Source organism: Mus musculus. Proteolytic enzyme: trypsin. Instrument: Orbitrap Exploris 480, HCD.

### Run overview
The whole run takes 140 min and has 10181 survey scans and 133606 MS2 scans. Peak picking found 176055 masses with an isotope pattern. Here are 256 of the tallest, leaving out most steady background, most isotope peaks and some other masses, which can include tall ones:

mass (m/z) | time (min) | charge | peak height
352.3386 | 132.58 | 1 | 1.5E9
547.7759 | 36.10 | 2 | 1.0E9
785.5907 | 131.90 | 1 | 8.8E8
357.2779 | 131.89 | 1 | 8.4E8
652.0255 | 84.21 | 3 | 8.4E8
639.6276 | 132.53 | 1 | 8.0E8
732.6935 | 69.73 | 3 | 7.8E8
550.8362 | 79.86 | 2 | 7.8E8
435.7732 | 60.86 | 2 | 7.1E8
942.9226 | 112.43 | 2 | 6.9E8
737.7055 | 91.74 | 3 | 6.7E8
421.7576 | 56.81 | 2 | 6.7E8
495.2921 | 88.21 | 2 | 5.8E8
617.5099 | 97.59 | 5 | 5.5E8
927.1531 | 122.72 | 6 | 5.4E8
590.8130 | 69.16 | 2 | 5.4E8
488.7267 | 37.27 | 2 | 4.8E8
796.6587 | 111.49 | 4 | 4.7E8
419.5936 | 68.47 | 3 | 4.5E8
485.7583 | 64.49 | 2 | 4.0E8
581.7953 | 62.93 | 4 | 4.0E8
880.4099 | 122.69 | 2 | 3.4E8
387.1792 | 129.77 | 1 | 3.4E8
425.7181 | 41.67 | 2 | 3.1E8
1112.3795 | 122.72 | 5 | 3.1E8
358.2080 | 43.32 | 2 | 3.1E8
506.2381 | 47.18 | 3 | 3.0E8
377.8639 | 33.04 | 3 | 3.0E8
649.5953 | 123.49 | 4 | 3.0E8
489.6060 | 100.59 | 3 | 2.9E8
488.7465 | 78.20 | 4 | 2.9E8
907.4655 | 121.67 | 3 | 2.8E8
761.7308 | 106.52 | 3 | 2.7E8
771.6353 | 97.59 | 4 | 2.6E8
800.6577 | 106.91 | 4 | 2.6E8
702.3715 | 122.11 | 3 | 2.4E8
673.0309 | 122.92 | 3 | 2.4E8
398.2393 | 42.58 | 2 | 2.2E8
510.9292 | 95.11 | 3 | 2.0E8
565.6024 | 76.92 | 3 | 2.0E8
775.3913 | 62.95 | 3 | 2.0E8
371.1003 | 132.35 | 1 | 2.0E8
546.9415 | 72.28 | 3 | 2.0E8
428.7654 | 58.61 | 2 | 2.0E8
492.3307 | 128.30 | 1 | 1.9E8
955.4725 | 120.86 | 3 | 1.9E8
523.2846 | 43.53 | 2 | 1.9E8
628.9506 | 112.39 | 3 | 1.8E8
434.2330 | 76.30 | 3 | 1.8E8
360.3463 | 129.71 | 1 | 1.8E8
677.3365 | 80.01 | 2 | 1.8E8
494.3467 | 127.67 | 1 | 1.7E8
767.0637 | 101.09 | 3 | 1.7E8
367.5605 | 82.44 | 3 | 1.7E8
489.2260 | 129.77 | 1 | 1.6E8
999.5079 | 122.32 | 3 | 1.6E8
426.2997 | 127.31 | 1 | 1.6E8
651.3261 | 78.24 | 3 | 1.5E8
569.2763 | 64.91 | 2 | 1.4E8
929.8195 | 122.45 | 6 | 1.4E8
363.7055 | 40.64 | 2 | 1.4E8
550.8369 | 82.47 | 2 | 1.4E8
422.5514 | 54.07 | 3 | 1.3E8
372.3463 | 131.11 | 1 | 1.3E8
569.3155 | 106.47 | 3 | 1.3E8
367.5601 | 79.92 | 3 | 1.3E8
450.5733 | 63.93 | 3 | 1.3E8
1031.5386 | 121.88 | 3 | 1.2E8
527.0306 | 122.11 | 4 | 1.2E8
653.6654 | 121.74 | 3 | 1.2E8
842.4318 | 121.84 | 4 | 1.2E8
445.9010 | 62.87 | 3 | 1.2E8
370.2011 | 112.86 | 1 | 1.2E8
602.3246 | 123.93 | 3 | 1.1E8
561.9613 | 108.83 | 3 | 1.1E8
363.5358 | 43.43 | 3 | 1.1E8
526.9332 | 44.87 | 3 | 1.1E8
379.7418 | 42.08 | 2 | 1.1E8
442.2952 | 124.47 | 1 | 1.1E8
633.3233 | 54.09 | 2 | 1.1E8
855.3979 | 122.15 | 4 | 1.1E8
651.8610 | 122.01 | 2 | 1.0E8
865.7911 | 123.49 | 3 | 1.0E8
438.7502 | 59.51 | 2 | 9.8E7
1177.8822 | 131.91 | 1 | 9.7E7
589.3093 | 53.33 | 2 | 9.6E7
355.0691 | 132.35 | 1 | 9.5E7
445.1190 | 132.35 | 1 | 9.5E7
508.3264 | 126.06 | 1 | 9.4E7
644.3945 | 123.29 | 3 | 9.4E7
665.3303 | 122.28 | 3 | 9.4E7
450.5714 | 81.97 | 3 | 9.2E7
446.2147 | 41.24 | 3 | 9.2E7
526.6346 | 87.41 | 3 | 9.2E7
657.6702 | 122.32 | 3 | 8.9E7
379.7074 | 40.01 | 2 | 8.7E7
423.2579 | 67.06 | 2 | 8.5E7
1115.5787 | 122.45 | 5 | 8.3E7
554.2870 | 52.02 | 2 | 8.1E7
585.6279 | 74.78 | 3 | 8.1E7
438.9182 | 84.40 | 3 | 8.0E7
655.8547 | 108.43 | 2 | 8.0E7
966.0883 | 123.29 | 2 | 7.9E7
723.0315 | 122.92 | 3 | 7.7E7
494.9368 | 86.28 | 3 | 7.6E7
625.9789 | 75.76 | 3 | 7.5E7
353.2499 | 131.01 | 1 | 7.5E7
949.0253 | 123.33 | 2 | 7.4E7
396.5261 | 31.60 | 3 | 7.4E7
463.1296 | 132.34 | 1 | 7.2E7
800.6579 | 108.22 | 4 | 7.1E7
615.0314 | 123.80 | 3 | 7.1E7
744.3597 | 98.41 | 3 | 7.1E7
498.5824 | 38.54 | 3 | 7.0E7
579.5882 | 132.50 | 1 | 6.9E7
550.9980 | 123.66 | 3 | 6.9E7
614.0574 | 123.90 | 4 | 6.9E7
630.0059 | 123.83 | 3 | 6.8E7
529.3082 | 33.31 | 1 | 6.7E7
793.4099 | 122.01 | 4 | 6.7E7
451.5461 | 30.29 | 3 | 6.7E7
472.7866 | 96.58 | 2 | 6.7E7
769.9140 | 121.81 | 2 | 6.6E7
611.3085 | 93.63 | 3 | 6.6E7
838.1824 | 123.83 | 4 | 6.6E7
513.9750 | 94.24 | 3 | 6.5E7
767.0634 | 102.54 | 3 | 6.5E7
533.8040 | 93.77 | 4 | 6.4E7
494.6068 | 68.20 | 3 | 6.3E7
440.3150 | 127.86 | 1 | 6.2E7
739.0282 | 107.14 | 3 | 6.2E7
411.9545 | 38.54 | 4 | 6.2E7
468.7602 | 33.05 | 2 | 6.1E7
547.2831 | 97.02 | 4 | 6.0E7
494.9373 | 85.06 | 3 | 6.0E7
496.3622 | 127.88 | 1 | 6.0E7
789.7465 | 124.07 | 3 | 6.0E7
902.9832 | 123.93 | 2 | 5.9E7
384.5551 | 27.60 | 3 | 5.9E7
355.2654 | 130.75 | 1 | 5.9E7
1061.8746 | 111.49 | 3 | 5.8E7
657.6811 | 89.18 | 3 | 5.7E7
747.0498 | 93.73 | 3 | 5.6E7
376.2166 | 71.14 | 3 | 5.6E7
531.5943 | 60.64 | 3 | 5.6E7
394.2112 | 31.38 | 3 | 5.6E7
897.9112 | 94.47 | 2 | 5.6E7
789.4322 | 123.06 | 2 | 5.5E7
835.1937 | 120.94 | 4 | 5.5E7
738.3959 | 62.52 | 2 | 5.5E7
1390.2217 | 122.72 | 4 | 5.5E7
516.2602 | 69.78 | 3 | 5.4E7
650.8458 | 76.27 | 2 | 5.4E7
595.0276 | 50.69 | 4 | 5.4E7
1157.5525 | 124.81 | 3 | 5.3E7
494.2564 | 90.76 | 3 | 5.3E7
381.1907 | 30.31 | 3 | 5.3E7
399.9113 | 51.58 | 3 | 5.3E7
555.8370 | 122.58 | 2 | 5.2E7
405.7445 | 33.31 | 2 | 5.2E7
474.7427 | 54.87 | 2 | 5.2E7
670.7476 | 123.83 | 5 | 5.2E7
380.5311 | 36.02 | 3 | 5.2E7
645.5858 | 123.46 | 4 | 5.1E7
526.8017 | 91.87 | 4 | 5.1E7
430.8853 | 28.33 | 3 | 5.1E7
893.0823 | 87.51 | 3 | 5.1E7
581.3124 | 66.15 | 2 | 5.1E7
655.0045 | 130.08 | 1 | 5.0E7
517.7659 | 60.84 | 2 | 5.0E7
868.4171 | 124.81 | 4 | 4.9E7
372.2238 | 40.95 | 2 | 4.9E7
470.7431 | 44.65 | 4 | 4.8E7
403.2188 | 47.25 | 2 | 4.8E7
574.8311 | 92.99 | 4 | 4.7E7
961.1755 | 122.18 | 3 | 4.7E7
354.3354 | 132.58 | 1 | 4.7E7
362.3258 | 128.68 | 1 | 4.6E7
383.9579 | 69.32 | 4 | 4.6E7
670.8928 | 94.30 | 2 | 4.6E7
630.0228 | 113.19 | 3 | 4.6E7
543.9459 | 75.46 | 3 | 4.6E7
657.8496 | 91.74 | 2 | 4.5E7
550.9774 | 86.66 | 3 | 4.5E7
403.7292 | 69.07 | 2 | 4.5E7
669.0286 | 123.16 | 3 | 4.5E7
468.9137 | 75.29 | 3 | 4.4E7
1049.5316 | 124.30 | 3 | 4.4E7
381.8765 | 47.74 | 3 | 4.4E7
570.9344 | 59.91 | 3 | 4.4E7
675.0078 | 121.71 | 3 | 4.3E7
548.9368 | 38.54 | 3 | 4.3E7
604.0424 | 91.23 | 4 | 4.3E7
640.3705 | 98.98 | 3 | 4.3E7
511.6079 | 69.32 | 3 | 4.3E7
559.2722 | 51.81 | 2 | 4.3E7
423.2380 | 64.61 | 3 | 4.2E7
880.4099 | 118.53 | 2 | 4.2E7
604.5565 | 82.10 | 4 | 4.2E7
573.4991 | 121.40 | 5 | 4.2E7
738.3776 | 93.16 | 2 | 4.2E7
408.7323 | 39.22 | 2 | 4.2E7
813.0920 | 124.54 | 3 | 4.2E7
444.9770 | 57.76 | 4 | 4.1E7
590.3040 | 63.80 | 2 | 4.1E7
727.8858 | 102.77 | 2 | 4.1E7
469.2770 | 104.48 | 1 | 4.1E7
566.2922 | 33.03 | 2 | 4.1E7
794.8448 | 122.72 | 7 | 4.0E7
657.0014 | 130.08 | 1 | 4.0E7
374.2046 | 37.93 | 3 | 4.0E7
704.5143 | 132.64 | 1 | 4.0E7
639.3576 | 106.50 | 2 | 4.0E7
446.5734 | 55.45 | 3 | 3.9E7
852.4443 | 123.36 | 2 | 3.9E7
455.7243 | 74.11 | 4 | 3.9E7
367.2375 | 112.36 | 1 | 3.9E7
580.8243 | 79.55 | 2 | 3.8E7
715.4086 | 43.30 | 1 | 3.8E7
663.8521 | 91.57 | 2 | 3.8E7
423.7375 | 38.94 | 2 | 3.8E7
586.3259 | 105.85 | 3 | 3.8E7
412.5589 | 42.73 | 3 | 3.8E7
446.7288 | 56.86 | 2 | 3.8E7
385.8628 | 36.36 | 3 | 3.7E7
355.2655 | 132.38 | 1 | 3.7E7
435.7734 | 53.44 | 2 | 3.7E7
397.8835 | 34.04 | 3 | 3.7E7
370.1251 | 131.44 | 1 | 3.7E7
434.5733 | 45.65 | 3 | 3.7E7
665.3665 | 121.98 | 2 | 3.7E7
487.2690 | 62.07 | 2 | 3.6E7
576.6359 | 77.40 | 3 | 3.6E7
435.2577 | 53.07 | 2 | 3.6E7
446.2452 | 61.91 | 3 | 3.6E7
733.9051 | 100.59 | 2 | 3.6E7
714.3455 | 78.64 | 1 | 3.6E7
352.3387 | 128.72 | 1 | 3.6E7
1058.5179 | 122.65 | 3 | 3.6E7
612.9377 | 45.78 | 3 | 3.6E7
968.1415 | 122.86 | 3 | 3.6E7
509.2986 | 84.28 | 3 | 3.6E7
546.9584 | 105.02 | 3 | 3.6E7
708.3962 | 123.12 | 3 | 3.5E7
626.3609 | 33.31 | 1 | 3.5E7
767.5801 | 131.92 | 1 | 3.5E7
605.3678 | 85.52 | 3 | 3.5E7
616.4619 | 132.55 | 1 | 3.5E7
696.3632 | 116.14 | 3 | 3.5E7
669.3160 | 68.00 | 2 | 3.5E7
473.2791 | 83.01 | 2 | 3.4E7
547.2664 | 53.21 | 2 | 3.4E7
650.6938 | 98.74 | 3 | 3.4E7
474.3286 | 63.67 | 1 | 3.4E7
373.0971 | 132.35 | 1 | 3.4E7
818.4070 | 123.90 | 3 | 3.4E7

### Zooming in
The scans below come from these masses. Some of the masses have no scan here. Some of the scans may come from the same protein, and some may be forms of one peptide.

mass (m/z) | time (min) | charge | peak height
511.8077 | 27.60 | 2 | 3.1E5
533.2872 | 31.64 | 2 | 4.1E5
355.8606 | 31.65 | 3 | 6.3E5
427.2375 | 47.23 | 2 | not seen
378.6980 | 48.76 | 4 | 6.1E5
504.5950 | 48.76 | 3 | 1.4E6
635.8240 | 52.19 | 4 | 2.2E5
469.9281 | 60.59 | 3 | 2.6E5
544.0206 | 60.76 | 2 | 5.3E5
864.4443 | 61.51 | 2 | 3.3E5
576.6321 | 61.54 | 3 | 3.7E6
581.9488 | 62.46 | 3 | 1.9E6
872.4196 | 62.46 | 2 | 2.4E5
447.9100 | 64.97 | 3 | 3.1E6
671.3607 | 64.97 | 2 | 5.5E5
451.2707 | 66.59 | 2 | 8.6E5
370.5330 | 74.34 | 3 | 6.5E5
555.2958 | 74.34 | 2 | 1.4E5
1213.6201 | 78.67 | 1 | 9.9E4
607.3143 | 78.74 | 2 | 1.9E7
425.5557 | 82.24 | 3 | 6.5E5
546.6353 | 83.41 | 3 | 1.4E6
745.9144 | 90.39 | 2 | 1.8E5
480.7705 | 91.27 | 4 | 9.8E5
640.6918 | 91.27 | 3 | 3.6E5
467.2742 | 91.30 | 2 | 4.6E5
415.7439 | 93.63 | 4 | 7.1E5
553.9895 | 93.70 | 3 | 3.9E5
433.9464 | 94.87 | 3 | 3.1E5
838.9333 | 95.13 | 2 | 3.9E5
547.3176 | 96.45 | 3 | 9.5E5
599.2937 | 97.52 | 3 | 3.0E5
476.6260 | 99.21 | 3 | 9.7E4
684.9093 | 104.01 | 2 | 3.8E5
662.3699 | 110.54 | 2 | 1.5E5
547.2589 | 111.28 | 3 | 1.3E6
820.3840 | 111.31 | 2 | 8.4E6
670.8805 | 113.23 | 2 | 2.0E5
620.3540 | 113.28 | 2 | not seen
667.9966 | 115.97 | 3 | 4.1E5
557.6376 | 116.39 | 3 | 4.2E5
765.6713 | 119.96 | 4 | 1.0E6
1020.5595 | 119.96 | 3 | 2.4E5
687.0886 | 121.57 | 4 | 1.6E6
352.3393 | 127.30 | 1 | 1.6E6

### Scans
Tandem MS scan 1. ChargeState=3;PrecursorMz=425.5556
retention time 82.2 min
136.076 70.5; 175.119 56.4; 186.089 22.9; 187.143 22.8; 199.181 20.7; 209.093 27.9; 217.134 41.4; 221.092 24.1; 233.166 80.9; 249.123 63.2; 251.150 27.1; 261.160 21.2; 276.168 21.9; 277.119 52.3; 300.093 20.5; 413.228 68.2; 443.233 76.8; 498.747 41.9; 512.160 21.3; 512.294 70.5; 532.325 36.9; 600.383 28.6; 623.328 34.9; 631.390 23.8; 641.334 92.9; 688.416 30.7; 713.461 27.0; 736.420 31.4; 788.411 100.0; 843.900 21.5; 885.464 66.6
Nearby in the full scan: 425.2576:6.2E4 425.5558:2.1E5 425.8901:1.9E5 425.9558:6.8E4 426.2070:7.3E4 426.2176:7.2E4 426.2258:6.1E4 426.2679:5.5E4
Ions assigned: 175.119 = y1 +R; 276.168 = y2 +T; 413.228 = y3 +H; 512.294 = y4 +V; 641.334 = y5 +E; 788.411 = y6 +F; 885.464 = y7 +P; 443.233 = y7++; 261.160 = b2 +LF; 623.328 = y5-H2O; 498.747 = y8-H2O++; 233.166 = a2; 249.123 = int(FE-CO); 277.119 = int(FE)
Suggested sequence: LFEPFEVHTR, confident

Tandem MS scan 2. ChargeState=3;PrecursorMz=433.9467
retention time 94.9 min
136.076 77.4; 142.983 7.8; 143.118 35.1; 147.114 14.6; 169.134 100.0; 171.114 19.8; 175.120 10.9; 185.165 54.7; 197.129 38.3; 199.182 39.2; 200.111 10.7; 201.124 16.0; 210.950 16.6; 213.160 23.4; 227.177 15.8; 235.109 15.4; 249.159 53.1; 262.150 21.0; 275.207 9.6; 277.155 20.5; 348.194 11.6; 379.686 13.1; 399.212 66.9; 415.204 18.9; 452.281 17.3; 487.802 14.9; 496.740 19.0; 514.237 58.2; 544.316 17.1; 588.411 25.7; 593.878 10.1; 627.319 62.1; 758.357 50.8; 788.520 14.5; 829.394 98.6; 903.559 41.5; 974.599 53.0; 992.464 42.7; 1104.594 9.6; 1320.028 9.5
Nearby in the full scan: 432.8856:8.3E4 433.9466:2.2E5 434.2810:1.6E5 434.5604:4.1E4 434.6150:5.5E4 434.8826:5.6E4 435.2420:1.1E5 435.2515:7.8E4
Ions assigned: 147.114 = y1 +K; 275.207 = y2 +K; 588.411 = y5 +SLL; 788.520 = y7 +SL; 903.559 = y8 +D; 452.281 = y8++; 974.599 = y9 +A; 487.802 = y9++; 593.878 = y11++ +LV; 227.177 = b2 +IL; 199.182 = a2
Suggested sequence: ILVADSLSLLKK, confident

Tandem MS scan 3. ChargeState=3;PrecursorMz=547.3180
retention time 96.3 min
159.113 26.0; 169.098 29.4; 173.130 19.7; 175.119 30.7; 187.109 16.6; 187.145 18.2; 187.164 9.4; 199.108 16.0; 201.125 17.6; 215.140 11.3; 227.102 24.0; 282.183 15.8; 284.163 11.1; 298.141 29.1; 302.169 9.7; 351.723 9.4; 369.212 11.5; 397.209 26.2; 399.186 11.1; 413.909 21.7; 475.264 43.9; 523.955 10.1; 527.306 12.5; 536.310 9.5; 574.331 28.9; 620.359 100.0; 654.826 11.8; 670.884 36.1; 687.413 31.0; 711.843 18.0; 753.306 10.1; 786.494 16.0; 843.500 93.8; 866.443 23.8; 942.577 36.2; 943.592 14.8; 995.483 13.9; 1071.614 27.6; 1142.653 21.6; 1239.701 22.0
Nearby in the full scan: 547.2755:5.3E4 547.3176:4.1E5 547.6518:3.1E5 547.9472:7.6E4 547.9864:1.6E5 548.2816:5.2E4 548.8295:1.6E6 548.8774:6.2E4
Ions assigned: 175.119 = y1 +R; 475.264 = y4 +GKD; 574.331 = y5 +V; 687.413 = y6 +L; 786.494 = y7 +V; 843.500 = y8 +G; 942.577 = y9 +V; 1071.614 = y10 +E; 536.310 = y10++; 1142.653 = y11 +A; 1239.701 = y12 +P; 620.359 = y12++; 670.884 = y13++ +T; 187.109 = b2 +VS; 527.306 = y10-H2O++; 169.098 = b2-H2O; 282.183 = b3-H2O; 159.113 = a2; 173.130 = int(SI-CO); 187.145 = int(IT-CO); 199.108 = int(TP); 201.125 = int(SI); 215.140 = int(IT); 284.163 = int(SIT-H2O); 298.141 = int(PAE); 302.169 = int(SIT); 397.209 = int(PAEV); 399.186 = int(TPAE)
Suggested sequence: VSITPAEVGVLVGKDR, confident

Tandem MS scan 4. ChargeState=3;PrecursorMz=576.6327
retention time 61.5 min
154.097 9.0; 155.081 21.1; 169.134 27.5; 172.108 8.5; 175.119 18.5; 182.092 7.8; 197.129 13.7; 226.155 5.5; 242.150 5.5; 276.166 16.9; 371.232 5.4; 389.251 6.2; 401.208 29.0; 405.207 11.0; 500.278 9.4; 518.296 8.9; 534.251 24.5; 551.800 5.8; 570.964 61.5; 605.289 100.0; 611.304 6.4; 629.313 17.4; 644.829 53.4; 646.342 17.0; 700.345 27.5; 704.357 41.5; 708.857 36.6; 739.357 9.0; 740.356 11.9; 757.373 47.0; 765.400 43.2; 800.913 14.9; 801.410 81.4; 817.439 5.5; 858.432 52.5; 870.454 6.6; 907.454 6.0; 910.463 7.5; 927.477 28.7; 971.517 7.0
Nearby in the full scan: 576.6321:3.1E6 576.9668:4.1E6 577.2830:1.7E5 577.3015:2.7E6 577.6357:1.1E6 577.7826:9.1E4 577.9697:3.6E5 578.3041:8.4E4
Ions assigned: 175.119 = y1 +R; 276.166 = y2 +T; 405.207 = y3 +E; 534.251 = y4 +E; 605.289 = y5 +A; 704.357 = y6 +V; 801.410 = y7 +P; 401.208 = y7++; 858.432 = y8 +G; 971.517 = y9 +L; 371.232 = b3 +KEL; 629.313 = b5 +EE; 757.373 = b6 +Q; 870.454 = b7 +L; 927.477 = b8 +G; 611.304 = b5-H2O; 739.357 = b6-H2O; 155.081 = int(GP); 169.134 = int(PV-CO); 197.129 = int(PV); 242.150 = int(QL)
Suggested sequence: KELEEQLGPVAEETR, confident

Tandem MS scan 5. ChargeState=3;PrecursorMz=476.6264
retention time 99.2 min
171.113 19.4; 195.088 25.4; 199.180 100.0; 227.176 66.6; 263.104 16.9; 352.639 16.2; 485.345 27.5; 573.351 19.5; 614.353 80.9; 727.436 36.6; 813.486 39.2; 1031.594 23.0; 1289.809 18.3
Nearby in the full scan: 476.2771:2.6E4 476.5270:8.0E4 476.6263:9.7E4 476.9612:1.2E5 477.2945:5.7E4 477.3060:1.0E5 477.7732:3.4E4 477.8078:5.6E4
Ions assigned: 485.345 = y4; 813.486 = y7 +AEQ; 1031.594 = y9 +AF; 171.113 = b2 +GL
Suggested sequence: GLLLAFAEQPIKK, fairly confident

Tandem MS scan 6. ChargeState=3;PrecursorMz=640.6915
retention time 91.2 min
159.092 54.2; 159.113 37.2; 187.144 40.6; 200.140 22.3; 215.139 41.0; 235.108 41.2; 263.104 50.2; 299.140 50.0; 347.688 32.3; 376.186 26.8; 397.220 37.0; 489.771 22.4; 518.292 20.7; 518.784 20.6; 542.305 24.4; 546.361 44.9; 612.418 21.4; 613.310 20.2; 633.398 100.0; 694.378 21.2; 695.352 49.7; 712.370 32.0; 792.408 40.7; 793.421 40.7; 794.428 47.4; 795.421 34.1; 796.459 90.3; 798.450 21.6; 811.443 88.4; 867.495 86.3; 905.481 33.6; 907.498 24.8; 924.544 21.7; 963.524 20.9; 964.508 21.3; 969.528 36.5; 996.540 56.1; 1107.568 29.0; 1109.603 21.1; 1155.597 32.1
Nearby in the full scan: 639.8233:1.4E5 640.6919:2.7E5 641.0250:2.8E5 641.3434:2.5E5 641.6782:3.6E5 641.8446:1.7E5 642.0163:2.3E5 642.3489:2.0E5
Ions assigned: 546.361 = y5; 633.398 = y6 +S; 796.459 = y7 +Y; 867.495 = y8 +A; 996.540 = y9 +E; 1109.603 = y10 +I; 712.370 = b6; 811.443 = b7 +V; 924.544 = b8 +I; 489.771 = y9-H2O++; 694.378 = b6-H2O; 695.352 = b6-NH3; 347.688 = b6-H2O++; 793.421 = b7-H2O; 794.428 = b7-NH3; 397.220 = b7-H2O++; 907.498 = b8-NH3; 518.292 = b9-H2O++; 518.784 = b9-NH3++; 1107.568 = b10-NH3; 187.144 = int(LT-CO); 215.139 = int(LT); 235.108 = int(AY)
Suggested sequence: QLYHLGVIEAYSGLTKK, fairly confident

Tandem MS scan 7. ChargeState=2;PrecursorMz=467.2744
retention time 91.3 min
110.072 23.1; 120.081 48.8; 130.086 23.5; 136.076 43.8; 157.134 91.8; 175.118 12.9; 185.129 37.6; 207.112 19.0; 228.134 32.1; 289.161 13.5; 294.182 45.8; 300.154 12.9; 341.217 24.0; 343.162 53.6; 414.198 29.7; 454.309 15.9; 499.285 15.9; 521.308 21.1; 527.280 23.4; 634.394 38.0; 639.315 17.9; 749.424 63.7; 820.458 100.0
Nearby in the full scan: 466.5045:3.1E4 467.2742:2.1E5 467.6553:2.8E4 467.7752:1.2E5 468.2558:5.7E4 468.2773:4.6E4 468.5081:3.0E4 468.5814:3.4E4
Ions assigned: 294.182 = y2 +FK; 521.308 = y4 +NI; 634.394 = y5 +L; 749.424 = y6 +D; 820.458 = y7 +A; 185.129 = b2 +IA; 300.154 = b3 +D; 527.280 = b5 +LN; 130.086 = y1-NH3; 157.134 = a2; 499.285 = a5; 228.134 = int(LN); 341.217 = int(LNI); 343.162 = int(DLN); 414.198 = int(ADLN); 120.081 = immonium F
Suggested sequence: IADLNIFK, confident

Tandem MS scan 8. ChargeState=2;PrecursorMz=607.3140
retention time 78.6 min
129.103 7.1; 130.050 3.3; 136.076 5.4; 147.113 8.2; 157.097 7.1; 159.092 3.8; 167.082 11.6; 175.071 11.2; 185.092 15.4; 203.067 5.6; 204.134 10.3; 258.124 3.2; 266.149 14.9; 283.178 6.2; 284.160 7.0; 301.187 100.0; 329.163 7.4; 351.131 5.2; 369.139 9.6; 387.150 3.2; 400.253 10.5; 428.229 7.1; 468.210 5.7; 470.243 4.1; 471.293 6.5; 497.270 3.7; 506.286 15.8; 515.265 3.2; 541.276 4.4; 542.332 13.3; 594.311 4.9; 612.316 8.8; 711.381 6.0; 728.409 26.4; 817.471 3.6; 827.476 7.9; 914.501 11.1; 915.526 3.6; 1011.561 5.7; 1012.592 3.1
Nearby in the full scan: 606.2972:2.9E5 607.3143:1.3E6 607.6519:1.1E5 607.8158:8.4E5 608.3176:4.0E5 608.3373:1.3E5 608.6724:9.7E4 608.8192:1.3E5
Ions assigned: 147.113 = y1 +K; 204.134 = y2 +G; 301.187 = y3 +P; 400.253 = y4 +V; 471.293 = y5 +A; 542.332 = y6 +A; 728.409 = y7 +W; 827.476 = y8 +V; 914.501 = y9 +S; 1011.561 = y10 +P; 506.286 = y10++; 203.067 = b2 +DS; 387.150 = b4 +PS; 129.103 = y1-H2O; 283.178 = y3-H2O; 284.160 = y3-NH3; 711.381 = y7-NH3; 369.139 = b4-H2O; 468.210 = b5-H2O; 175.071 = a2; 157.097 = int(SP-CO); 167.082 = int(SP-H2O); 185.092 = int(SP); 258.124 = int(WA); 329.163 = int(WAA); 428.229 = int(VWAA); 470.243 = int(PSVW); 541.276 = int(PSVWA); 612.316 = int(PSVWAA); 159.092 = immonium W
Suggested sequence: DSPSVWAAVPGK, confident

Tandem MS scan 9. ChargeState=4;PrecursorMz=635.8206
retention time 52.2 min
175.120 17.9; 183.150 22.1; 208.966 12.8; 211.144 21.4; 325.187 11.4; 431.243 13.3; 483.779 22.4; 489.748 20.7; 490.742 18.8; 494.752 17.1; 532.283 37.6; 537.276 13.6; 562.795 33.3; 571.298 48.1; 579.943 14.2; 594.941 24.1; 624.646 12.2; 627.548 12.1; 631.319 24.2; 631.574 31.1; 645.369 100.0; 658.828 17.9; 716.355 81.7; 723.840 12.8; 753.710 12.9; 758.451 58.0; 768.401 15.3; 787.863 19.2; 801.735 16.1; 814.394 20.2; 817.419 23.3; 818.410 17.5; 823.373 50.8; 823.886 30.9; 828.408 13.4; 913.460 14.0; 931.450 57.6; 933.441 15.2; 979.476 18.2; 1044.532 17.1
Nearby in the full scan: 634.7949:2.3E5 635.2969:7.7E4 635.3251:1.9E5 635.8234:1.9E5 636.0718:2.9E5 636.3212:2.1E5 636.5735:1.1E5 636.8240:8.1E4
Ions assigned: 175.120 = y1 +R; 431.243 = y3 +QQ; 532.283 = y4 +T; 645.369 = y5 +L; 758.451 = y6 +L; 483.779 = y8++ +AH; 801.735 = y20+++; 494.752 = b8++; 658.828 = b11++ +QAE; 787.863 = b13++ +EE; 823.373 = b14++ +A; 594.941 = b15+++ +H; 818.410 = y14-H2O++; 631.319 = p-H2O++++; 631.574 = p-NH3++++
Suggested sequence: HKENLQHTQAEEEAHLLTQQR, confident

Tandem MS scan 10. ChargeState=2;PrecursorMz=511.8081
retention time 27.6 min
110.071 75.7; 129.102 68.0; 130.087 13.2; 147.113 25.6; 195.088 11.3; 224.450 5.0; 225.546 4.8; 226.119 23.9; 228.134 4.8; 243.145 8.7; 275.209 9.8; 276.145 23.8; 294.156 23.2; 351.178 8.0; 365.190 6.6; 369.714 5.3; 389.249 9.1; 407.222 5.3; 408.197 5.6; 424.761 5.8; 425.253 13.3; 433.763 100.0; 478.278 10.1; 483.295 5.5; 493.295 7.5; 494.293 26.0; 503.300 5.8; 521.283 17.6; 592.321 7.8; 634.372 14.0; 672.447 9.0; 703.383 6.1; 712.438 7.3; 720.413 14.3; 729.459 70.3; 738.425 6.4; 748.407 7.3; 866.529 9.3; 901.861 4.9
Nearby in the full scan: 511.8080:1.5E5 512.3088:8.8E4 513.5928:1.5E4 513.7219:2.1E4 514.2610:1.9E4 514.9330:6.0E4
Ions assigned: 147.113 = y1 +K; 275.209 = y2 +K; 389.249 = y3 +N; 672.447 = y6 +GLI; 729.459 = y7 +G; 866.529 = y8 +H; 433.763 = y8++; 483.295 = y9++ +V; 294.156 = b3 +GVH; 351.178 = b4 +G; 408.197 = b5 +G; 521.283 = b6 +L; 634.372 = b7 +I; 748.407 = b8 +N; 130.087 = y1-NH3; 712.438 = y7-NH3; 425.253 = y8-NH3++; 276.145 = b3-H2O; 129.102 = a2; 720.413 = a8; 503.300 = p-NH3++; 195.088 = int(HG); 228.134 = int(IN); 243.145 = int(NK); 365.190 = int(HGGL); 110.071 = immonium H
Suggested sequence: GVHGGLINKK, confident

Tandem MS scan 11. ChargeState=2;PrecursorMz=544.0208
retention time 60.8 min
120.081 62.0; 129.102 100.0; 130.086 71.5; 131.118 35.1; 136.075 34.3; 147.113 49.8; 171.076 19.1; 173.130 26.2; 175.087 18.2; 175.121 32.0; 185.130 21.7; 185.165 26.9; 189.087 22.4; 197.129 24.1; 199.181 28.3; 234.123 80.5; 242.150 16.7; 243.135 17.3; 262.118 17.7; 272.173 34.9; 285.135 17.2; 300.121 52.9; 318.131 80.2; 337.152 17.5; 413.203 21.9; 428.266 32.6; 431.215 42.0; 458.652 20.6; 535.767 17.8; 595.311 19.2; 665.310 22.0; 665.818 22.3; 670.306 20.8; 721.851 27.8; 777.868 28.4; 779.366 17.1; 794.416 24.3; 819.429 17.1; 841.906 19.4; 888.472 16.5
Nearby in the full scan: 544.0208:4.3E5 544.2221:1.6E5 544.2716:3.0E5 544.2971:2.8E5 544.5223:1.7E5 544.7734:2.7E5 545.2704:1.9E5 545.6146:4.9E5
Ions assigned: -
Suggested sequence: no reliable match

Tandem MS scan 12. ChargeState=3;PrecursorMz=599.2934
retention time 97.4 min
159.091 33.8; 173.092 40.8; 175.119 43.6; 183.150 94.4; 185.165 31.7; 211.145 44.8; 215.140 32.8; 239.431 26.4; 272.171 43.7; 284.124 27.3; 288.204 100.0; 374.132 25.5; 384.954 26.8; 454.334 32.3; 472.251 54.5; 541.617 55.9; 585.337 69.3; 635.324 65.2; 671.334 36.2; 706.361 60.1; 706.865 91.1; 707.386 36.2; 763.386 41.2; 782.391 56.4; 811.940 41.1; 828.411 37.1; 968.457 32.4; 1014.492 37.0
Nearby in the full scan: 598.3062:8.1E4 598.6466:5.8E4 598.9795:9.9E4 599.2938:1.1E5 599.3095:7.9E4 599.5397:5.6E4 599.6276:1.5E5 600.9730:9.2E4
Ions assigned: 175.119 = y1 +R; 288.204 = y2 +L; 635.324 = y5 +TMD; 782.391 = y6 +F; 968.457 = y8 +GE; 472.251 = b4; 585.337 = b5 +L; 828.411 = b7 +QD; 1014.492 = b9 +GE
Suggested sequence: RDSLLQDGEFTMDLR, confident

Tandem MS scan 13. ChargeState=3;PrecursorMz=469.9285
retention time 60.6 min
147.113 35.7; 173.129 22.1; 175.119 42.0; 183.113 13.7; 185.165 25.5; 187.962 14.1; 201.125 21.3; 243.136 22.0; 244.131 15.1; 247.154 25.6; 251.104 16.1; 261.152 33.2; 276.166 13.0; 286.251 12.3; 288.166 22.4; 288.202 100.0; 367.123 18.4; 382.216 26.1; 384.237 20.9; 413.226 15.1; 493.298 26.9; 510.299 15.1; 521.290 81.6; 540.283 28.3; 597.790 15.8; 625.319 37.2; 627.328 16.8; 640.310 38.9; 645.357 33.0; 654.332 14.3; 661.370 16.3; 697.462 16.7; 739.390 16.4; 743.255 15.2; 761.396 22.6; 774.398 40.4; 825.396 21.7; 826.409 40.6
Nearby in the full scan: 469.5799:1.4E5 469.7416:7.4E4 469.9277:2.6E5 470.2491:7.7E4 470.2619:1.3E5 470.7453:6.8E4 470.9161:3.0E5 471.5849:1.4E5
Ions assigned: 175.119 = y1 +R; 288.202 = y2 +L; 645.357 = y5 +EID; 774.398 = y6 +E; 384.237 = b3 +RLN; 521.290 = b4 +H; 261.152 = b4++; 382.216 = b6++ +LE; 493.298 = a4
Suggested sequence: RLNHLEEIDLR, confident

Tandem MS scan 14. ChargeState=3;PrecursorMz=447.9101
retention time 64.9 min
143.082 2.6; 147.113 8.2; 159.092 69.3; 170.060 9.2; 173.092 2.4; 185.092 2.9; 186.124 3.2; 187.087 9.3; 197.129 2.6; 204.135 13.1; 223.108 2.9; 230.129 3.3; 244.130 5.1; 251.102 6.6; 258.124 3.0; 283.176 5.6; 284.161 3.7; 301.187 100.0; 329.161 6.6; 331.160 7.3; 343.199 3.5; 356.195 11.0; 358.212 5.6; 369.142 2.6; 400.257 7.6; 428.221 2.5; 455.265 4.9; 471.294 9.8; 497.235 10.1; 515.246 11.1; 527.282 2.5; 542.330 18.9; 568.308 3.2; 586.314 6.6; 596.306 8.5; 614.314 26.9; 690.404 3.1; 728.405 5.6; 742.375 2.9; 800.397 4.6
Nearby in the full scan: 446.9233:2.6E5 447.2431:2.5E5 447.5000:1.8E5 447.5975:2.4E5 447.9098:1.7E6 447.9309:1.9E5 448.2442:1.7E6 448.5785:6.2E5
Relative to scan 8, the neutral mass is about 128.10 Da heavier. Recurring here: scan 8's y1, y2, y3, y4, y5, y6 and y7. Shifted by that mass: scan 8's b2 to 331.160 (b3 here), b4 to 515.246 (b5 here).
Ions assigned: 147.113 = y1 +K; 204.135 = y2 +G; 301.187 = y3 +P; 400.257 = y4 +V; 471.294 = y5 +A; 542.330 = y6 +A; 728.405 = y7 +W; 244.130 = b2 +KD; 331.160 = b3 +S; 428.221 = b4 +P; 515.246 = b5 +S; 258.124 = b5++; 614.314 = b6 +V; 800.397 = b7 +W; 186.124 = y2-H2O; 283.176 = y3-H2O; 284.161 = y3-NH3; 356.195 = y7-NH3++; 497.235 = b5-H2O; 596.306 = b6-H2O; 143.082 = int(AA); 185.092 = int(SP); 197.129 = int(VP); 329.161 = int(WAA); 159.092 = immonium W
Suggested sequence: KDSPSVWAAVPGK, confident

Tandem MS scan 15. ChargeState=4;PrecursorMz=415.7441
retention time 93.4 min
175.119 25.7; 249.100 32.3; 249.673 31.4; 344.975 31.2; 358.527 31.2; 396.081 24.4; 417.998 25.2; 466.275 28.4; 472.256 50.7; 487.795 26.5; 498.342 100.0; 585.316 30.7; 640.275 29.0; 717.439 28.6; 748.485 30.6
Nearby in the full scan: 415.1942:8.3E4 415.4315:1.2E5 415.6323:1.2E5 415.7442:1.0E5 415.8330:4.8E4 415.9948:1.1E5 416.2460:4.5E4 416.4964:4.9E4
Ions assigned: 175.119 = y1 +R; 498.342 = y4 +PLL; 249.673 = y4++; 748.485 = y6 +HL; 487.795 = y8++ +PE; 472.256 = b4
Suggested sequence: SLRDLTPEHLPLLR, fairly confident

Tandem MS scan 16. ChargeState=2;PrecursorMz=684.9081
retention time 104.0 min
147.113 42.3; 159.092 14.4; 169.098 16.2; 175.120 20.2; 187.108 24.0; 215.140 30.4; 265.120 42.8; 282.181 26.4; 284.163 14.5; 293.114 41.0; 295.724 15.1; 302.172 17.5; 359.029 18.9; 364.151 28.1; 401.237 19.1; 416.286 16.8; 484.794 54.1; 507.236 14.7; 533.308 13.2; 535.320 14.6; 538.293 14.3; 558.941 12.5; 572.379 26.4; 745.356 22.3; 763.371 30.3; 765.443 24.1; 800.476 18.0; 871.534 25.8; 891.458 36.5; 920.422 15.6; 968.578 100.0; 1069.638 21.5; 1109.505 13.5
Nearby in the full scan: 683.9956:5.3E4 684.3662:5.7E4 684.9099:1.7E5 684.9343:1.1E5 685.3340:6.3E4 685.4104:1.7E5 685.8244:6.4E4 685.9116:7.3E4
Compared with scan 3, this peptide measures about 271.13 Da lighter. Shared peaks include scan 3's b2. Shifted by that mass: scan 3's y6 to 416.286 (y4 here), y8 to 572.379 (y6 here), y10 to 800.476 (y8 here), y11 to 871.534 (y9 here), y12 to 968.578 (y10 here).
Ions assigned: 147.113 = y1 +K; 416.286 = y4 +LVG; 572.379 = y6 +GV; 800.476 = y8 +EV; 871.534 = y9 +A; 968.578 = y10 +P; 484.794 = y10++; 1069.638 = y11 +T; 535.320 = y11++; 187.108 = b2 +VS; 401.237 = b4 +IT; 169.098 = b2-H2O; 282.181 = b3-H2O; 215.140 = int(IT); 284.163 = int(SIT-H2O); 302.172 = int(SIT)
Suggested sequence: VSITPAEVGVLVGK, confident

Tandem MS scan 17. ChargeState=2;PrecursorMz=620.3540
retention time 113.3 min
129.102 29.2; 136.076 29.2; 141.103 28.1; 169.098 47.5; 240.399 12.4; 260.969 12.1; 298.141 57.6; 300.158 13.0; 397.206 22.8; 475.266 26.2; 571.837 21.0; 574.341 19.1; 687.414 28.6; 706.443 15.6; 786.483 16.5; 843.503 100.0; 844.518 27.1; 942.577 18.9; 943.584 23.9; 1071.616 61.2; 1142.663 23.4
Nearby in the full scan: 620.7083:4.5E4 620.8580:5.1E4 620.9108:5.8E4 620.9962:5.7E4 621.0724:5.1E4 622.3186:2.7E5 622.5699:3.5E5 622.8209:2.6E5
Compared with scan 3, the neutral mass is about 400.24 Da lighter. Recurring here: scan 3's y4, y5, y6, y7, y8, y9, y10 and y11.
Ions assigned: 475.266 = y4; 574.341 = y5 +V; 687.414 = y6 +L; 786.483 = y7 +V; 843.503 = y8 +G; 942.577 = y9 +V; 1071.616 = y10 +E; 1142.663 = y11 +A; 571.837 = y11++; 169.098 = b2 +PA; 298.141 = b3 +E; 397.206 = b4 +V; 141.103 = a2; 300.158 = int(AEV)
Suggested sequence: PAEVGVLVGKDR, confident

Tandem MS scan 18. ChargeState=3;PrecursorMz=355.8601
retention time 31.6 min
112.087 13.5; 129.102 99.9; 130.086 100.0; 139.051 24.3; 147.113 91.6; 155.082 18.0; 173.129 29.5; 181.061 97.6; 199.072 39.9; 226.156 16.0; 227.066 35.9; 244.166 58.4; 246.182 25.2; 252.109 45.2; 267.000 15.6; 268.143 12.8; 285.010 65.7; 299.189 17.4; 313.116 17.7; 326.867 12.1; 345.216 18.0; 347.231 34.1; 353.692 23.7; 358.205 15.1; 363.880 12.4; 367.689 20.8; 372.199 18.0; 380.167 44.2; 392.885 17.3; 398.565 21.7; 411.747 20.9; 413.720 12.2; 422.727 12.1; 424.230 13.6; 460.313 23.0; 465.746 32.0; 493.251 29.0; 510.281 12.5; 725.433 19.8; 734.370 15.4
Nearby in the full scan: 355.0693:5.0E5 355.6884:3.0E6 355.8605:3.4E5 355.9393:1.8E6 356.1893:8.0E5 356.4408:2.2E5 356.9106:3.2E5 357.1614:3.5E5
Ions assigned: 147.113 = y1 +K; 244.166 = y2 +P; 345.216 = y3 +T; 252.109 = b2 +NH; 380.167 = b3 +Q; 493.251 = b4 +L; 129.102 = y1-H2O; 130.086 = y1-NH3; 226.156 = y2-H2O
Suggested sequence: NHQLEVTPK, confident

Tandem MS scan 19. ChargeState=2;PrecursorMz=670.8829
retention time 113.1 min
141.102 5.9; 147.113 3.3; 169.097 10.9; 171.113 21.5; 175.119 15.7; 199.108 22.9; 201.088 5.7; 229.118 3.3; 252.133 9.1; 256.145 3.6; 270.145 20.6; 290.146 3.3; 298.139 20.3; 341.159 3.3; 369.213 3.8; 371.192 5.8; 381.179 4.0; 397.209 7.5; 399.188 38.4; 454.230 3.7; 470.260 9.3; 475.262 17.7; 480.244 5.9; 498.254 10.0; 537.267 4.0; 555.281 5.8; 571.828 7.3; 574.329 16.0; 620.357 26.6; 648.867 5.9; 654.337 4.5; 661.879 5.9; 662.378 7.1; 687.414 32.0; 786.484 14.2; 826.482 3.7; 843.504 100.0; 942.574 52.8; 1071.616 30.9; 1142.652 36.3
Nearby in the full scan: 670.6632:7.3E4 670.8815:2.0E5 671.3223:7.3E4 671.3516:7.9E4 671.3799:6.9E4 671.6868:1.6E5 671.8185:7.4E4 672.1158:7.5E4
Against scan 17, this peptide measures about 101.06 Da heavier. The peaks in common include that scan's y5, y6, y7, y8, y9, y10, y11 and y11++. Shifted by that mass: scan 17's b4 to 498.254 (b5 here).
Ions assigned: 175.119 = y1 +R; 290.146 = y2 +D; 475.262 = y4 +GK; 574.329 = y5 +V; 687.414 = y6 +L; 786.484 = y7 +V; 843.504 = y8 +G; 942.574 = y9 +V; 1071.616 = y10 +E; 1142.652 = y11 +A; 571.828 = y11++; 620.357 = y12++ +P; 199.108 = b2 +TP; 270.145 = b3 +A; 399.188 = b4 +E; 498.254 = b5 +V; 555.281 = b6 +G; 826.482 = y8-NH3; 252.133 = b3-H2O; 381.179 = b4-H2O; 480.244 = b5-H2O; 537.267 = b6-H2O; 171.113 = a2; 371.192 = a4; 470.260 = a5; 661.879 = p-H2O++; 141.102 = int(PA-CO); 169.097 = int(PA); 201.088 = int(AE); 229.118 = int(EV); 298.139 = int(PAE); 397.209 = int(PAEV); 454.230 = int(PAEVG); 662.378 = p-H2O++ 13C
Suggested sequence: TPAEVGVLVGKDR, confident

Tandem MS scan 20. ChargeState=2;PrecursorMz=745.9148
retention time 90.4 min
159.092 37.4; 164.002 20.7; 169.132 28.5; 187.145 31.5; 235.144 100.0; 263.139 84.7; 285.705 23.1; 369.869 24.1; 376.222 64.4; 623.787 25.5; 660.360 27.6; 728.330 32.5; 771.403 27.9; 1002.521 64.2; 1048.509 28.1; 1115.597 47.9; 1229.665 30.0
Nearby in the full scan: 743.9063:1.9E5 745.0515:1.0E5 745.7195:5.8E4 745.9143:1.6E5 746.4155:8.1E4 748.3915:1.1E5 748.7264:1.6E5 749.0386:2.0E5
Ions assigned: 660.360 = y6; 263.139 = b2 +VY; 376.222 = b3 +L; 1002.521 = b9; 1115.597 = b10 +I; 771.403 = y7-NH3; 235.144 = a2
Suggested sequence: VYLLDVQGNITQK, fairly confident

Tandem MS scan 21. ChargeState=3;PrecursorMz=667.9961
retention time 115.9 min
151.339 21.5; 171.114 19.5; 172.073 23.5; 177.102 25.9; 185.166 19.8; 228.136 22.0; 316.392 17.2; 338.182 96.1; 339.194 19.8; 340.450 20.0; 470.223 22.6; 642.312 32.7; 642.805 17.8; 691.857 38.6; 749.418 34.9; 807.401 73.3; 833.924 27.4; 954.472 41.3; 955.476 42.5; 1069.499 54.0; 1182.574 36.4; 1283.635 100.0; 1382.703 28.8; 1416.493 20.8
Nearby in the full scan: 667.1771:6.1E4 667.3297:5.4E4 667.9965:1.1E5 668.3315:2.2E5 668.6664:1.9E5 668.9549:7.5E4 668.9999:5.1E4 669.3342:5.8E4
Ions assigned: 338.182 = y2 +YR; 807.401 = y6; 954.472 = y7 +F; 1069.499 = y8 +D; 1182.574 = y9 +L; 1283.635 = y10 +T; 642.312 = y10++; 1382.703 = y11 +V; 691.857 = y11++; 833.924 = y14++ +GNL; 172.073 = int(GN); 228.136 = int(NL); 470.223 = int(PKED); 955.476 = y7 13C
Suggested sequence: MGFGNLVTLDFPKEDYR, confident

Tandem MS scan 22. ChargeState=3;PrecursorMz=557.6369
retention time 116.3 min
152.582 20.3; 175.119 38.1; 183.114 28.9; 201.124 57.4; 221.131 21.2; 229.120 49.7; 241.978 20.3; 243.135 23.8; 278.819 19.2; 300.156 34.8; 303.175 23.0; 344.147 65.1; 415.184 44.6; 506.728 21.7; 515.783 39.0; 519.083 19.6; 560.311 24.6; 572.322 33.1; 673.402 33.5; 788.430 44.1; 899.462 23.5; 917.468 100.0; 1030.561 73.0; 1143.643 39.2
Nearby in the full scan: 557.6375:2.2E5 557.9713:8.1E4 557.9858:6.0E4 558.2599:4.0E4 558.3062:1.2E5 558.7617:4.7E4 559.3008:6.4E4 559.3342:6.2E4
Ions assigned: 175.119 = y1 +R; 303.175 = y2 +Q; 560.311 = y4 +EK; 673.402 = y5 +L; 788.430 = y6 +D; 917.468 = y7 +E; 1030.561 = y8 +L; 515.783 = y8++; 1143.643 = y9 +L; 572.322 = y9++; 229.120 = b2 +LD; 344.147 = b3 +D; 899.462 = y7-H2O; 201.124 = a2; 243.135 = int(LE); 300.156 = int(DLA); 415.184 = int(DDLA)
Suggested sequence: LDDLALLEDLEKQR, confident

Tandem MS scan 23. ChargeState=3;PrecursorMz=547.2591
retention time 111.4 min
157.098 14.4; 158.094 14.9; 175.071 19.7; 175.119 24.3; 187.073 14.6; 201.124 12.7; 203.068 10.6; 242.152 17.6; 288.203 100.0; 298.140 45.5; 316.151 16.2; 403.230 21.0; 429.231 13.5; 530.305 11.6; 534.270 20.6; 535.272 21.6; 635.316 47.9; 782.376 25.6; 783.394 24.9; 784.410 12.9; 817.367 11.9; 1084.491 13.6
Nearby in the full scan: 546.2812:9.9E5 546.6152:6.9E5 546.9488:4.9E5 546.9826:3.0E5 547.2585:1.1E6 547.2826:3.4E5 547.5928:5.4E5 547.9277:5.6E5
Compared with scan 12, the neutral mass is about 156.10 Da lighter. Shared peaks include scan 12's y1, y2, y5 and y6. Shifted by that mass: that scan's b4 to 316.151 (b3 here), b5 to 429.231 (b4 here).
Ions assigned: 175.119 = y1 +R; 288.203 = y2 +L; 403.230 = y3 +D; 534.270 = y4 +M; 635.316 = y5 +T; 782.376 = y6 +F; 203.068 = b2 +DS; 316.151 = b3 +L; 429.231 = b4 +L; 158.094 = y1-NH3; 298.140 = b3-H2O; 175.071 = a2; 187.073 = int(GE); 201.124 = int(SL); 242.152 = int(LQ)
Suggested sequence: DSLLQDGEFTMDLR, confident

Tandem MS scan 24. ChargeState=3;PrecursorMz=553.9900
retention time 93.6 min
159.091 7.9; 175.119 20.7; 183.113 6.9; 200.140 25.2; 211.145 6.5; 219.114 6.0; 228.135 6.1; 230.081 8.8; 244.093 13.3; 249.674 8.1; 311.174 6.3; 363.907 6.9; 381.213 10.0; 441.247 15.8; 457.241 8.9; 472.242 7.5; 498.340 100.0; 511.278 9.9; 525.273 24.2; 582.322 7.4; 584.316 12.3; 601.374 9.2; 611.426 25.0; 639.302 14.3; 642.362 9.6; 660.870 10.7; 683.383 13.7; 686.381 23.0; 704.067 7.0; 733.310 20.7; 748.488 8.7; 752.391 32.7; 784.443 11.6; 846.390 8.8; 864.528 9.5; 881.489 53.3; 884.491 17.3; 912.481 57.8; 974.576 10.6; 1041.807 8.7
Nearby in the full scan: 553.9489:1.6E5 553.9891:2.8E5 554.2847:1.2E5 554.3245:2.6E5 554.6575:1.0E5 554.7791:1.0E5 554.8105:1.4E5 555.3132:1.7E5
Same neutral mass as scan 15, at another charge and at about the same time. The peaks in common include that scan's y1, y4, y4++ and y6.
Ions assigned: 175.119 = y1 +R; 498.340 = y4 +PLL; 249.674 = y4++; 611.426 = y5 +L; 748.488 = y6 +H; 974.576 = y8 +PE; 686.381 = b6; 912.481 = b8 +PE; 525.273 = b9++ +H; 183.113 = b2-H2O; 884.491 = a8; 211.145 = int(LP)
Suggested sequence: SLRDLTPEHLPLLR, fairly confident

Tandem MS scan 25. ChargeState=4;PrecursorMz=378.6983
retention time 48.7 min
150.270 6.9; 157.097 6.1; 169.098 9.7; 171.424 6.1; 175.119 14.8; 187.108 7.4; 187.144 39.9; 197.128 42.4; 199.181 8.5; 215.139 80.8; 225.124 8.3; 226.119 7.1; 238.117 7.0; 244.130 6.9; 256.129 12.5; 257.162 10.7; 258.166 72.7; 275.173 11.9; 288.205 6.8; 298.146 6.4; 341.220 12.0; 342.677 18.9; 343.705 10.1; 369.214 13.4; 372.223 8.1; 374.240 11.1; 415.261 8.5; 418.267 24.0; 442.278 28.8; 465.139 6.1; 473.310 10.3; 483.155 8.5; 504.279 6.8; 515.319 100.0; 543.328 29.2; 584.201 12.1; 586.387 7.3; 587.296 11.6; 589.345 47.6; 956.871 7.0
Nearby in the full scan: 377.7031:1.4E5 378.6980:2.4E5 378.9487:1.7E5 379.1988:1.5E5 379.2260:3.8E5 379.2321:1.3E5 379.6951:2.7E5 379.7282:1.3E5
Ions assigned: 275.173 = y2 +QK; 374.240 = y3 +V; 473.310 = y4 +V; 586.387 = y5 +I; 415.261 = y7++ +DK; 515.319 = y9++ +TV; 483.155 = b4; 584.201 = b5 +T; 257.162 = y2-H2O; 465.139 = b4-H2O
Suggested sequence: DDHDTVDKIVVQK, confident

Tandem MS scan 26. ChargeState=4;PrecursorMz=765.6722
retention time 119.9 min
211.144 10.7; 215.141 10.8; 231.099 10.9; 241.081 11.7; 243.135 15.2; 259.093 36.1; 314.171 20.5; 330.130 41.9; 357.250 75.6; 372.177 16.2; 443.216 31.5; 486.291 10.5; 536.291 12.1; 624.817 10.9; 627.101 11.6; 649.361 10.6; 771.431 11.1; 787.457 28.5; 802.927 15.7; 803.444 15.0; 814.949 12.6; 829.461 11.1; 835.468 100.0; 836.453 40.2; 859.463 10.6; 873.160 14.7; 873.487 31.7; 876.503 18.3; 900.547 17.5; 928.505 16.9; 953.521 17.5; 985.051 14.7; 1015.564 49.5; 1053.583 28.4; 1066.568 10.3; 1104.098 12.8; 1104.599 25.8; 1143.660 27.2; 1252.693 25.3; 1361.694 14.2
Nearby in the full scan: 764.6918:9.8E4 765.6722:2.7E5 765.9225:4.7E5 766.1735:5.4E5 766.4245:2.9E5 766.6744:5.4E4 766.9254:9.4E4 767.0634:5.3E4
Ions assigned: 357.250 = y3 +PLK; 486.291 = y4 +E; 787.457 = y7 +STL; 900.547 = y8 +I; 1015.564 = y9 +D; 1143.660 = y10 +K; 771.431 = y14++; 814.949 = y15++ +S; 928.505 = y17++ +NL; 985.051 = y18++ +L; 1053.583 = y19++ +H; 1104.098 = y20++ +T; 1252.693 = y23++ +PSL; 835.468 = y23+++; 873.160 = y24+++ +L; 314.171 = b3 +LAE; 443.216 = b4 +E; 836.453 = b16-H2O++; 211.144 = int(LP); 215.141 = int(LT); 231.099 = int(EE-CO); 241.081 = int(EE-H2O); 243.135 = int(EL); 259.093 = int(EE); 330.130 = int(AEE); 372.177 = int(EEL); 1104.599 = y20++ 13C
Suggested sequence: LAEELPSLTHLNLSGNNLKDISTLEPLK, confident

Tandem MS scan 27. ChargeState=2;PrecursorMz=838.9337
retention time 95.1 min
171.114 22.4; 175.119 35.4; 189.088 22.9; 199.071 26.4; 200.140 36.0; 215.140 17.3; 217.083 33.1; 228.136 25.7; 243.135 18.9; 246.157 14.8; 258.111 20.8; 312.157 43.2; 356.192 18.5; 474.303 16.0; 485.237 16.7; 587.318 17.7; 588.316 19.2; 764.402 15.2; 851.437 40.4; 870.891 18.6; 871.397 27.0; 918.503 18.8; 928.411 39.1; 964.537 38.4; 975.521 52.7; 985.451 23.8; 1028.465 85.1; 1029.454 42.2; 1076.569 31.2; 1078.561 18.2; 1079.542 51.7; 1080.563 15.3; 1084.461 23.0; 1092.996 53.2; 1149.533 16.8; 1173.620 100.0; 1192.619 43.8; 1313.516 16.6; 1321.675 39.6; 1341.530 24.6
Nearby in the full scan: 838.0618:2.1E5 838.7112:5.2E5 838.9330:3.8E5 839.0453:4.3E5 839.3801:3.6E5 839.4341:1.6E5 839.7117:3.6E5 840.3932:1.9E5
Ions assigned: 175.119 = y1 +R; 246.157 = y2 +A; 764.402 = y6; 851.437 = y7 +S; 964.537 = y8 +L; 1079.542 = y9 +D; 1192.619 = y10 +L; 1321.675 = y11 +E; 228.136 = b2 +NL; 356.192 = b3 +Q; 485.237 = b4 +E; 588.316 = y10-NH3++; 200.140 = a2
Suggested sequence: NLQELDLSQNYLAR, confident

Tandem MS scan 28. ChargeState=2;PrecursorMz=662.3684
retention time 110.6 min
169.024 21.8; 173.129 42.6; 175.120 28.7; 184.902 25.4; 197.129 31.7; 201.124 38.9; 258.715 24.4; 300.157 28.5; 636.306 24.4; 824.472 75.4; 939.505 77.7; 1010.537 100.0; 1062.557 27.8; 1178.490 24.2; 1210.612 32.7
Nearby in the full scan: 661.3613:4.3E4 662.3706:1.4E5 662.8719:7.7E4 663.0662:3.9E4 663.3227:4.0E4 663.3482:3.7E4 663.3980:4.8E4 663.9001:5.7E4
Ions assigned: 175.120 = y1 +R; 824.472 = y6; 939.505 = y7 +D; 1010.537 = y8 +A; 201.124 = b2 +LS; 173.129 = a2; 300.157 = int(IAD)
Suggested sequence: LSIADYPLYLR, confident

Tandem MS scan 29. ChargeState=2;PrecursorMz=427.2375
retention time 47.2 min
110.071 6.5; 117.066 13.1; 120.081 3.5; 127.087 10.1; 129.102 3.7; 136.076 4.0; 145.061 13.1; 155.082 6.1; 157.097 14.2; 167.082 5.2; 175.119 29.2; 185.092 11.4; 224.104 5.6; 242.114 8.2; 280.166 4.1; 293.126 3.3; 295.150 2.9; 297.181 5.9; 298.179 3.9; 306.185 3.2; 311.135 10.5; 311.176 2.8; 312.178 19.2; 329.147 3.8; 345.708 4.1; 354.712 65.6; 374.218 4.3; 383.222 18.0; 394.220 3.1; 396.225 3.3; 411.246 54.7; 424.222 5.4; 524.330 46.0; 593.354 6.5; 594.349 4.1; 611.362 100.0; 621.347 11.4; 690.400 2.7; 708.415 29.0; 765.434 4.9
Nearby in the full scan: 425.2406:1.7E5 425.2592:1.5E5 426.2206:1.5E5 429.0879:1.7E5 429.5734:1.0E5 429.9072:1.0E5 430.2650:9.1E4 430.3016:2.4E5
Ions assigned: -
Suggested sequence: no peptide assigned

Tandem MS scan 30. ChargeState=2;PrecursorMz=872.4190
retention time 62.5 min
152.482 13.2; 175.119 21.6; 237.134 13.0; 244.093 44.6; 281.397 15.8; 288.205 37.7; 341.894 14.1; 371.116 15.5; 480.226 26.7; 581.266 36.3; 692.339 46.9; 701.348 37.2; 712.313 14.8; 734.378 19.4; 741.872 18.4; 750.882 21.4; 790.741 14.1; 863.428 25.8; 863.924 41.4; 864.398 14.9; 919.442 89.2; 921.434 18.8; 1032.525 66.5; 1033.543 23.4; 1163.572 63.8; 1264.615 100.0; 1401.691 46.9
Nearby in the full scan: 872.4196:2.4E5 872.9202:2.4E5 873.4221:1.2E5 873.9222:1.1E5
Ions assigned: 175.119 = y1 +R; 288.205 = y2 +I; 734.378 = y6; 919.442 = y8 +GQ; 1032.525 = y9 +L; 1163.572 = y10 +M; 1264.615 = y11 +T; 1401.691 = y12 +H; 701.348 = y12++; 750.882 = y13++ +V; 244.093 = b2 +NE; 480.226 = b4 +VH; 581.266 = b5 +T; 712.313 = b6 +M; 692.339 = y12-H2O++; 741.872 = y13-H2O++; 864.398 = b8-H2O; 863.428 = p-H2O++; 863.924 = p-NH3++; 237.134 = int(VH)
Suggested sequence: NEVHTMLGQSTEEIR, confident

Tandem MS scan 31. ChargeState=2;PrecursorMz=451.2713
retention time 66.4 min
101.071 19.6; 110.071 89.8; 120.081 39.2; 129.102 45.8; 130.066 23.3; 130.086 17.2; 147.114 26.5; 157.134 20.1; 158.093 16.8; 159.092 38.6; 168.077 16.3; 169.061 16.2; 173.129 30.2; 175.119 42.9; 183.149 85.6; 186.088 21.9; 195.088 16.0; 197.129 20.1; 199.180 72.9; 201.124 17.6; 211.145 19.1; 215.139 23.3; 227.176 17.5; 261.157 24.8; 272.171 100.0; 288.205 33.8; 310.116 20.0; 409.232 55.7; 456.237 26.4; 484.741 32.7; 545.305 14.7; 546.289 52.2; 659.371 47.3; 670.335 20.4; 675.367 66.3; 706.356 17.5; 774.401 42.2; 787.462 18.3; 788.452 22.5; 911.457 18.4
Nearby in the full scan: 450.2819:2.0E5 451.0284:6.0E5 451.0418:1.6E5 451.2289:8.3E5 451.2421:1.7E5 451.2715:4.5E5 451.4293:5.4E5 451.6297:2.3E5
Ions assigned: 147.114 = y1 +K; 261.157 = y2 +N; 675.367 = y6; 788.452 = y7 +I; 227.176 = b2 +LI; 129.102 = y1-H2O; 130.086 = y1-NH3; 199.180 = a2
Suggested sequence: LIDLSVNK, confident

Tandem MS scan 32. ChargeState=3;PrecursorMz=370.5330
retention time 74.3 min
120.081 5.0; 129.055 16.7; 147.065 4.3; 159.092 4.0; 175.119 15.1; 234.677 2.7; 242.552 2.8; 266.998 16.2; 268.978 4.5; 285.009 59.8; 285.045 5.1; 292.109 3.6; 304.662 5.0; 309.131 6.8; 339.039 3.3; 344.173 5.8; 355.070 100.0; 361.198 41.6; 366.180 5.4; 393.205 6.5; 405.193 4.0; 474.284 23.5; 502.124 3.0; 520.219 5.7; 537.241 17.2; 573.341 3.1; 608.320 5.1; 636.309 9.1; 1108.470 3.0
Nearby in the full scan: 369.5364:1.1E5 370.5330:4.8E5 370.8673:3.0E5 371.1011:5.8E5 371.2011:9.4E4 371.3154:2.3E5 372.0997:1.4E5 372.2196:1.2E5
Ions assigned: 175.119 = y1 +R; 361.198 = y2 +W; 474.284 = y3 +L; 309.131 = b3 +GNH; 537.241 = b5 +LD; 636.309 = b6 +V; 344.173 = y2-NH3; 520.219 = b5-NH3; 366.180 = int(HLD); 159.092 = immonium W
Suggested sequence: GNHLDVLWR, confident

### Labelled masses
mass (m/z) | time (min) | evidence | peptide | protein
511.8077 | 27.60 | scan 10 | GVHGGLINKK | Pfn1
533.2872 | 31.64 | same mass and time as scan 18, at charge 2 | NHQLEVTPK | Taok3
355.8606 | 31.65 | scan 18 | NHQLEVTPK | Taok3
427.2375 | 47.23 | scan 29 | unassigned | -
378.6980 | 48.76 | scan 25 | DDHDTVDKIVVQK | Hnrnpa3
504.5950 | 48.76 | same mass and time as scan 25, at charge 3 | DDHDTVDKIVVQK | Hnrnpa3
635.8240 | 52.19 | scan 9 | HKENLQHTQAEEEAHLLTQQR | Taok3
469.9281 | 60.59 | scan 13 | RLNHLEEIDLR | Tlr7
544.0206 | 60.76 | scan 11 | unassigned | -
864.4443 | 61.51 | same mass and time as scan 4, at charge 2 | KELEEQLGPVAEETR | Apoe
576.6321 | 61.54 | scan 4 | KELEEQLGPVAEETR | Apoe
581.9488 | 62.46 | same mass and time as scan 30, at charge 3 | NEVHTMLGQSTEEIR | Apoe
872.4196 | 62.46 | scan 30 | NEVHTMLGQSTEEIR | Apoe
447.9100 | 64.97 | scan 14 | KDSPSVWAAVPGK | Pfn1
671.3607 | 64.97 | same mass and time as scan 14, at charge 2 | KDSPSVWAAVPGK | Pfn1
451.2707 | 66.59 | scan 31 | LIDLSVNK | Tlr7
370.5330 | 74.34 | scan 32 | GNHLDVLWR | Tlr7
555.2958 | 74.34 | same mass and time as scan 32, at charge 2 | GNHLDVLWR | Tlr7
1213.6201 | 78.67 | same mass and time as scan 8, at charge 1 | DSPSVWAAVPGK | Pfn1
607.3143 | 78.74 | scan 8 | DSPSVWAAVPGK | Pfn1
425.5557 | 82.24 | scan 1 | LFEPFEVHTR | Them6
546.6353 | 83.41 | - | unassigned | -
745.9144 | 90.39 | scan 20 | VYLLDVQGNITQK | Vps41
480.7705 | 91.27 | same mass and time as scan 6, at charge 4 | QLYHLGVIEAYSGLTKK | Dhx9
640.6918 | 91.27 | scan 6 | QLYHLGVIEAYSGLTKK | Dhx9
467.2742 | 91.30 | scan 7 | IADLNIFK | Tlr7
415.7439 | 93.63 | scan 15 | SLRDLTPEHLPLLR | Dcps
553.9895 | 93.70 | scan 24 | SLRDLTPEHLPLLR | Dcps
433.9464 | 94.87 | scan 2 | ILVADSLSLLKK | Vps41
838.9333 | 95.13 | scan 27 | NLQELDLSQNYLAR | Tlr7
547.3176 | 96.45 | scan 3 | VSITPAEVGVLVGKDR | Pfn1
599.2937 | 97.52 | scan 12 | RDSLLQDGEFTMDLR | Pfn1
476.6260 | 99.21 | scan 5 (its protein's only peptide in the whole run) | GLLLAFAEQPIKK | Fggy (rests on one peptide)
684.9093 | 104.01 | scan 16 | VSITPAEVGVLVGK | Pfn1
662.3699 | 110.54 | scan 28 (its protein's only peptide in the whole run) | LSIADYPLYLR | Rassf5 (rests on one peptide)
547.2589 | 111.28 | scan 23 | DSLLQDGEFTMDLR | Pfn1
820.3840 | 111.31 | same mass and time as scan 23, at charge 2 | DSLLQDGEFTMDLR | Pfn1
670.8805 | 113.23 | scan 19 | TPAEVGVLVGKDR | Pfn1
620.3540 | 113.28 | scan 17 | PAEVGVLVGKDR | Pfn1
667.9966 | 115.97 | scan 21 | MGFGNLVTLDFPKEDYR | Taok3
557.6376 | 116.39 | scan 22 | LDDLALLEDLEKQR | Prp4k
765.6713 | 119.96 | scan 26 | LAEELPSLTHLNLSGNNLKDISTLEPLK | Anp32b
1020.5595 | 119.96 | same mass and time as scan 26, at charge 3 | LAEELPSLTHLNLSGNNLKDISTLEPLK | Anp32b
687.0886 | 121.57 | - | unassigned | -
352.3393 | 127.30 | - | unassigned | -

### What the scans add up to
- Scans 2 and 20: 2 peptides of Vacuolar protein sorting-associated protein 41 homolog (Vps41, Q5KU39). These scans cover residues 66-78 and 762-773 of its 853 residues.
- Scans 3, 8, 10, 12, 14, 16, 17, 19 and 23: 9 peptides of Profilin-1 (Pfn1, P62962). These scans cover residues 26-38, 41-56, 75-89 and 118-127 of its 140 residues.
- Scans 4 and 30: 2 peptides of Apolipoprotein E (Apoe, P08226). These scans cover residues 86-100 and 130-144 of its 311 residues.
- Scans 7, 13, 27, 31 and 32: 5 peptides of Toll-like receptor 7 (Tlr7, P58681). These scans cover residues 87-97, 315-328, 411-418, 425-432 and 629-637 of its 1050 residues.
- Scans 9, 18 and 21: 3 peptides of Serine/threonine-protein kinase TAO3 (Taok3, Q8BYC6). These scans cover residues 585-605, 739-747 and 882-898 of its 898 residues.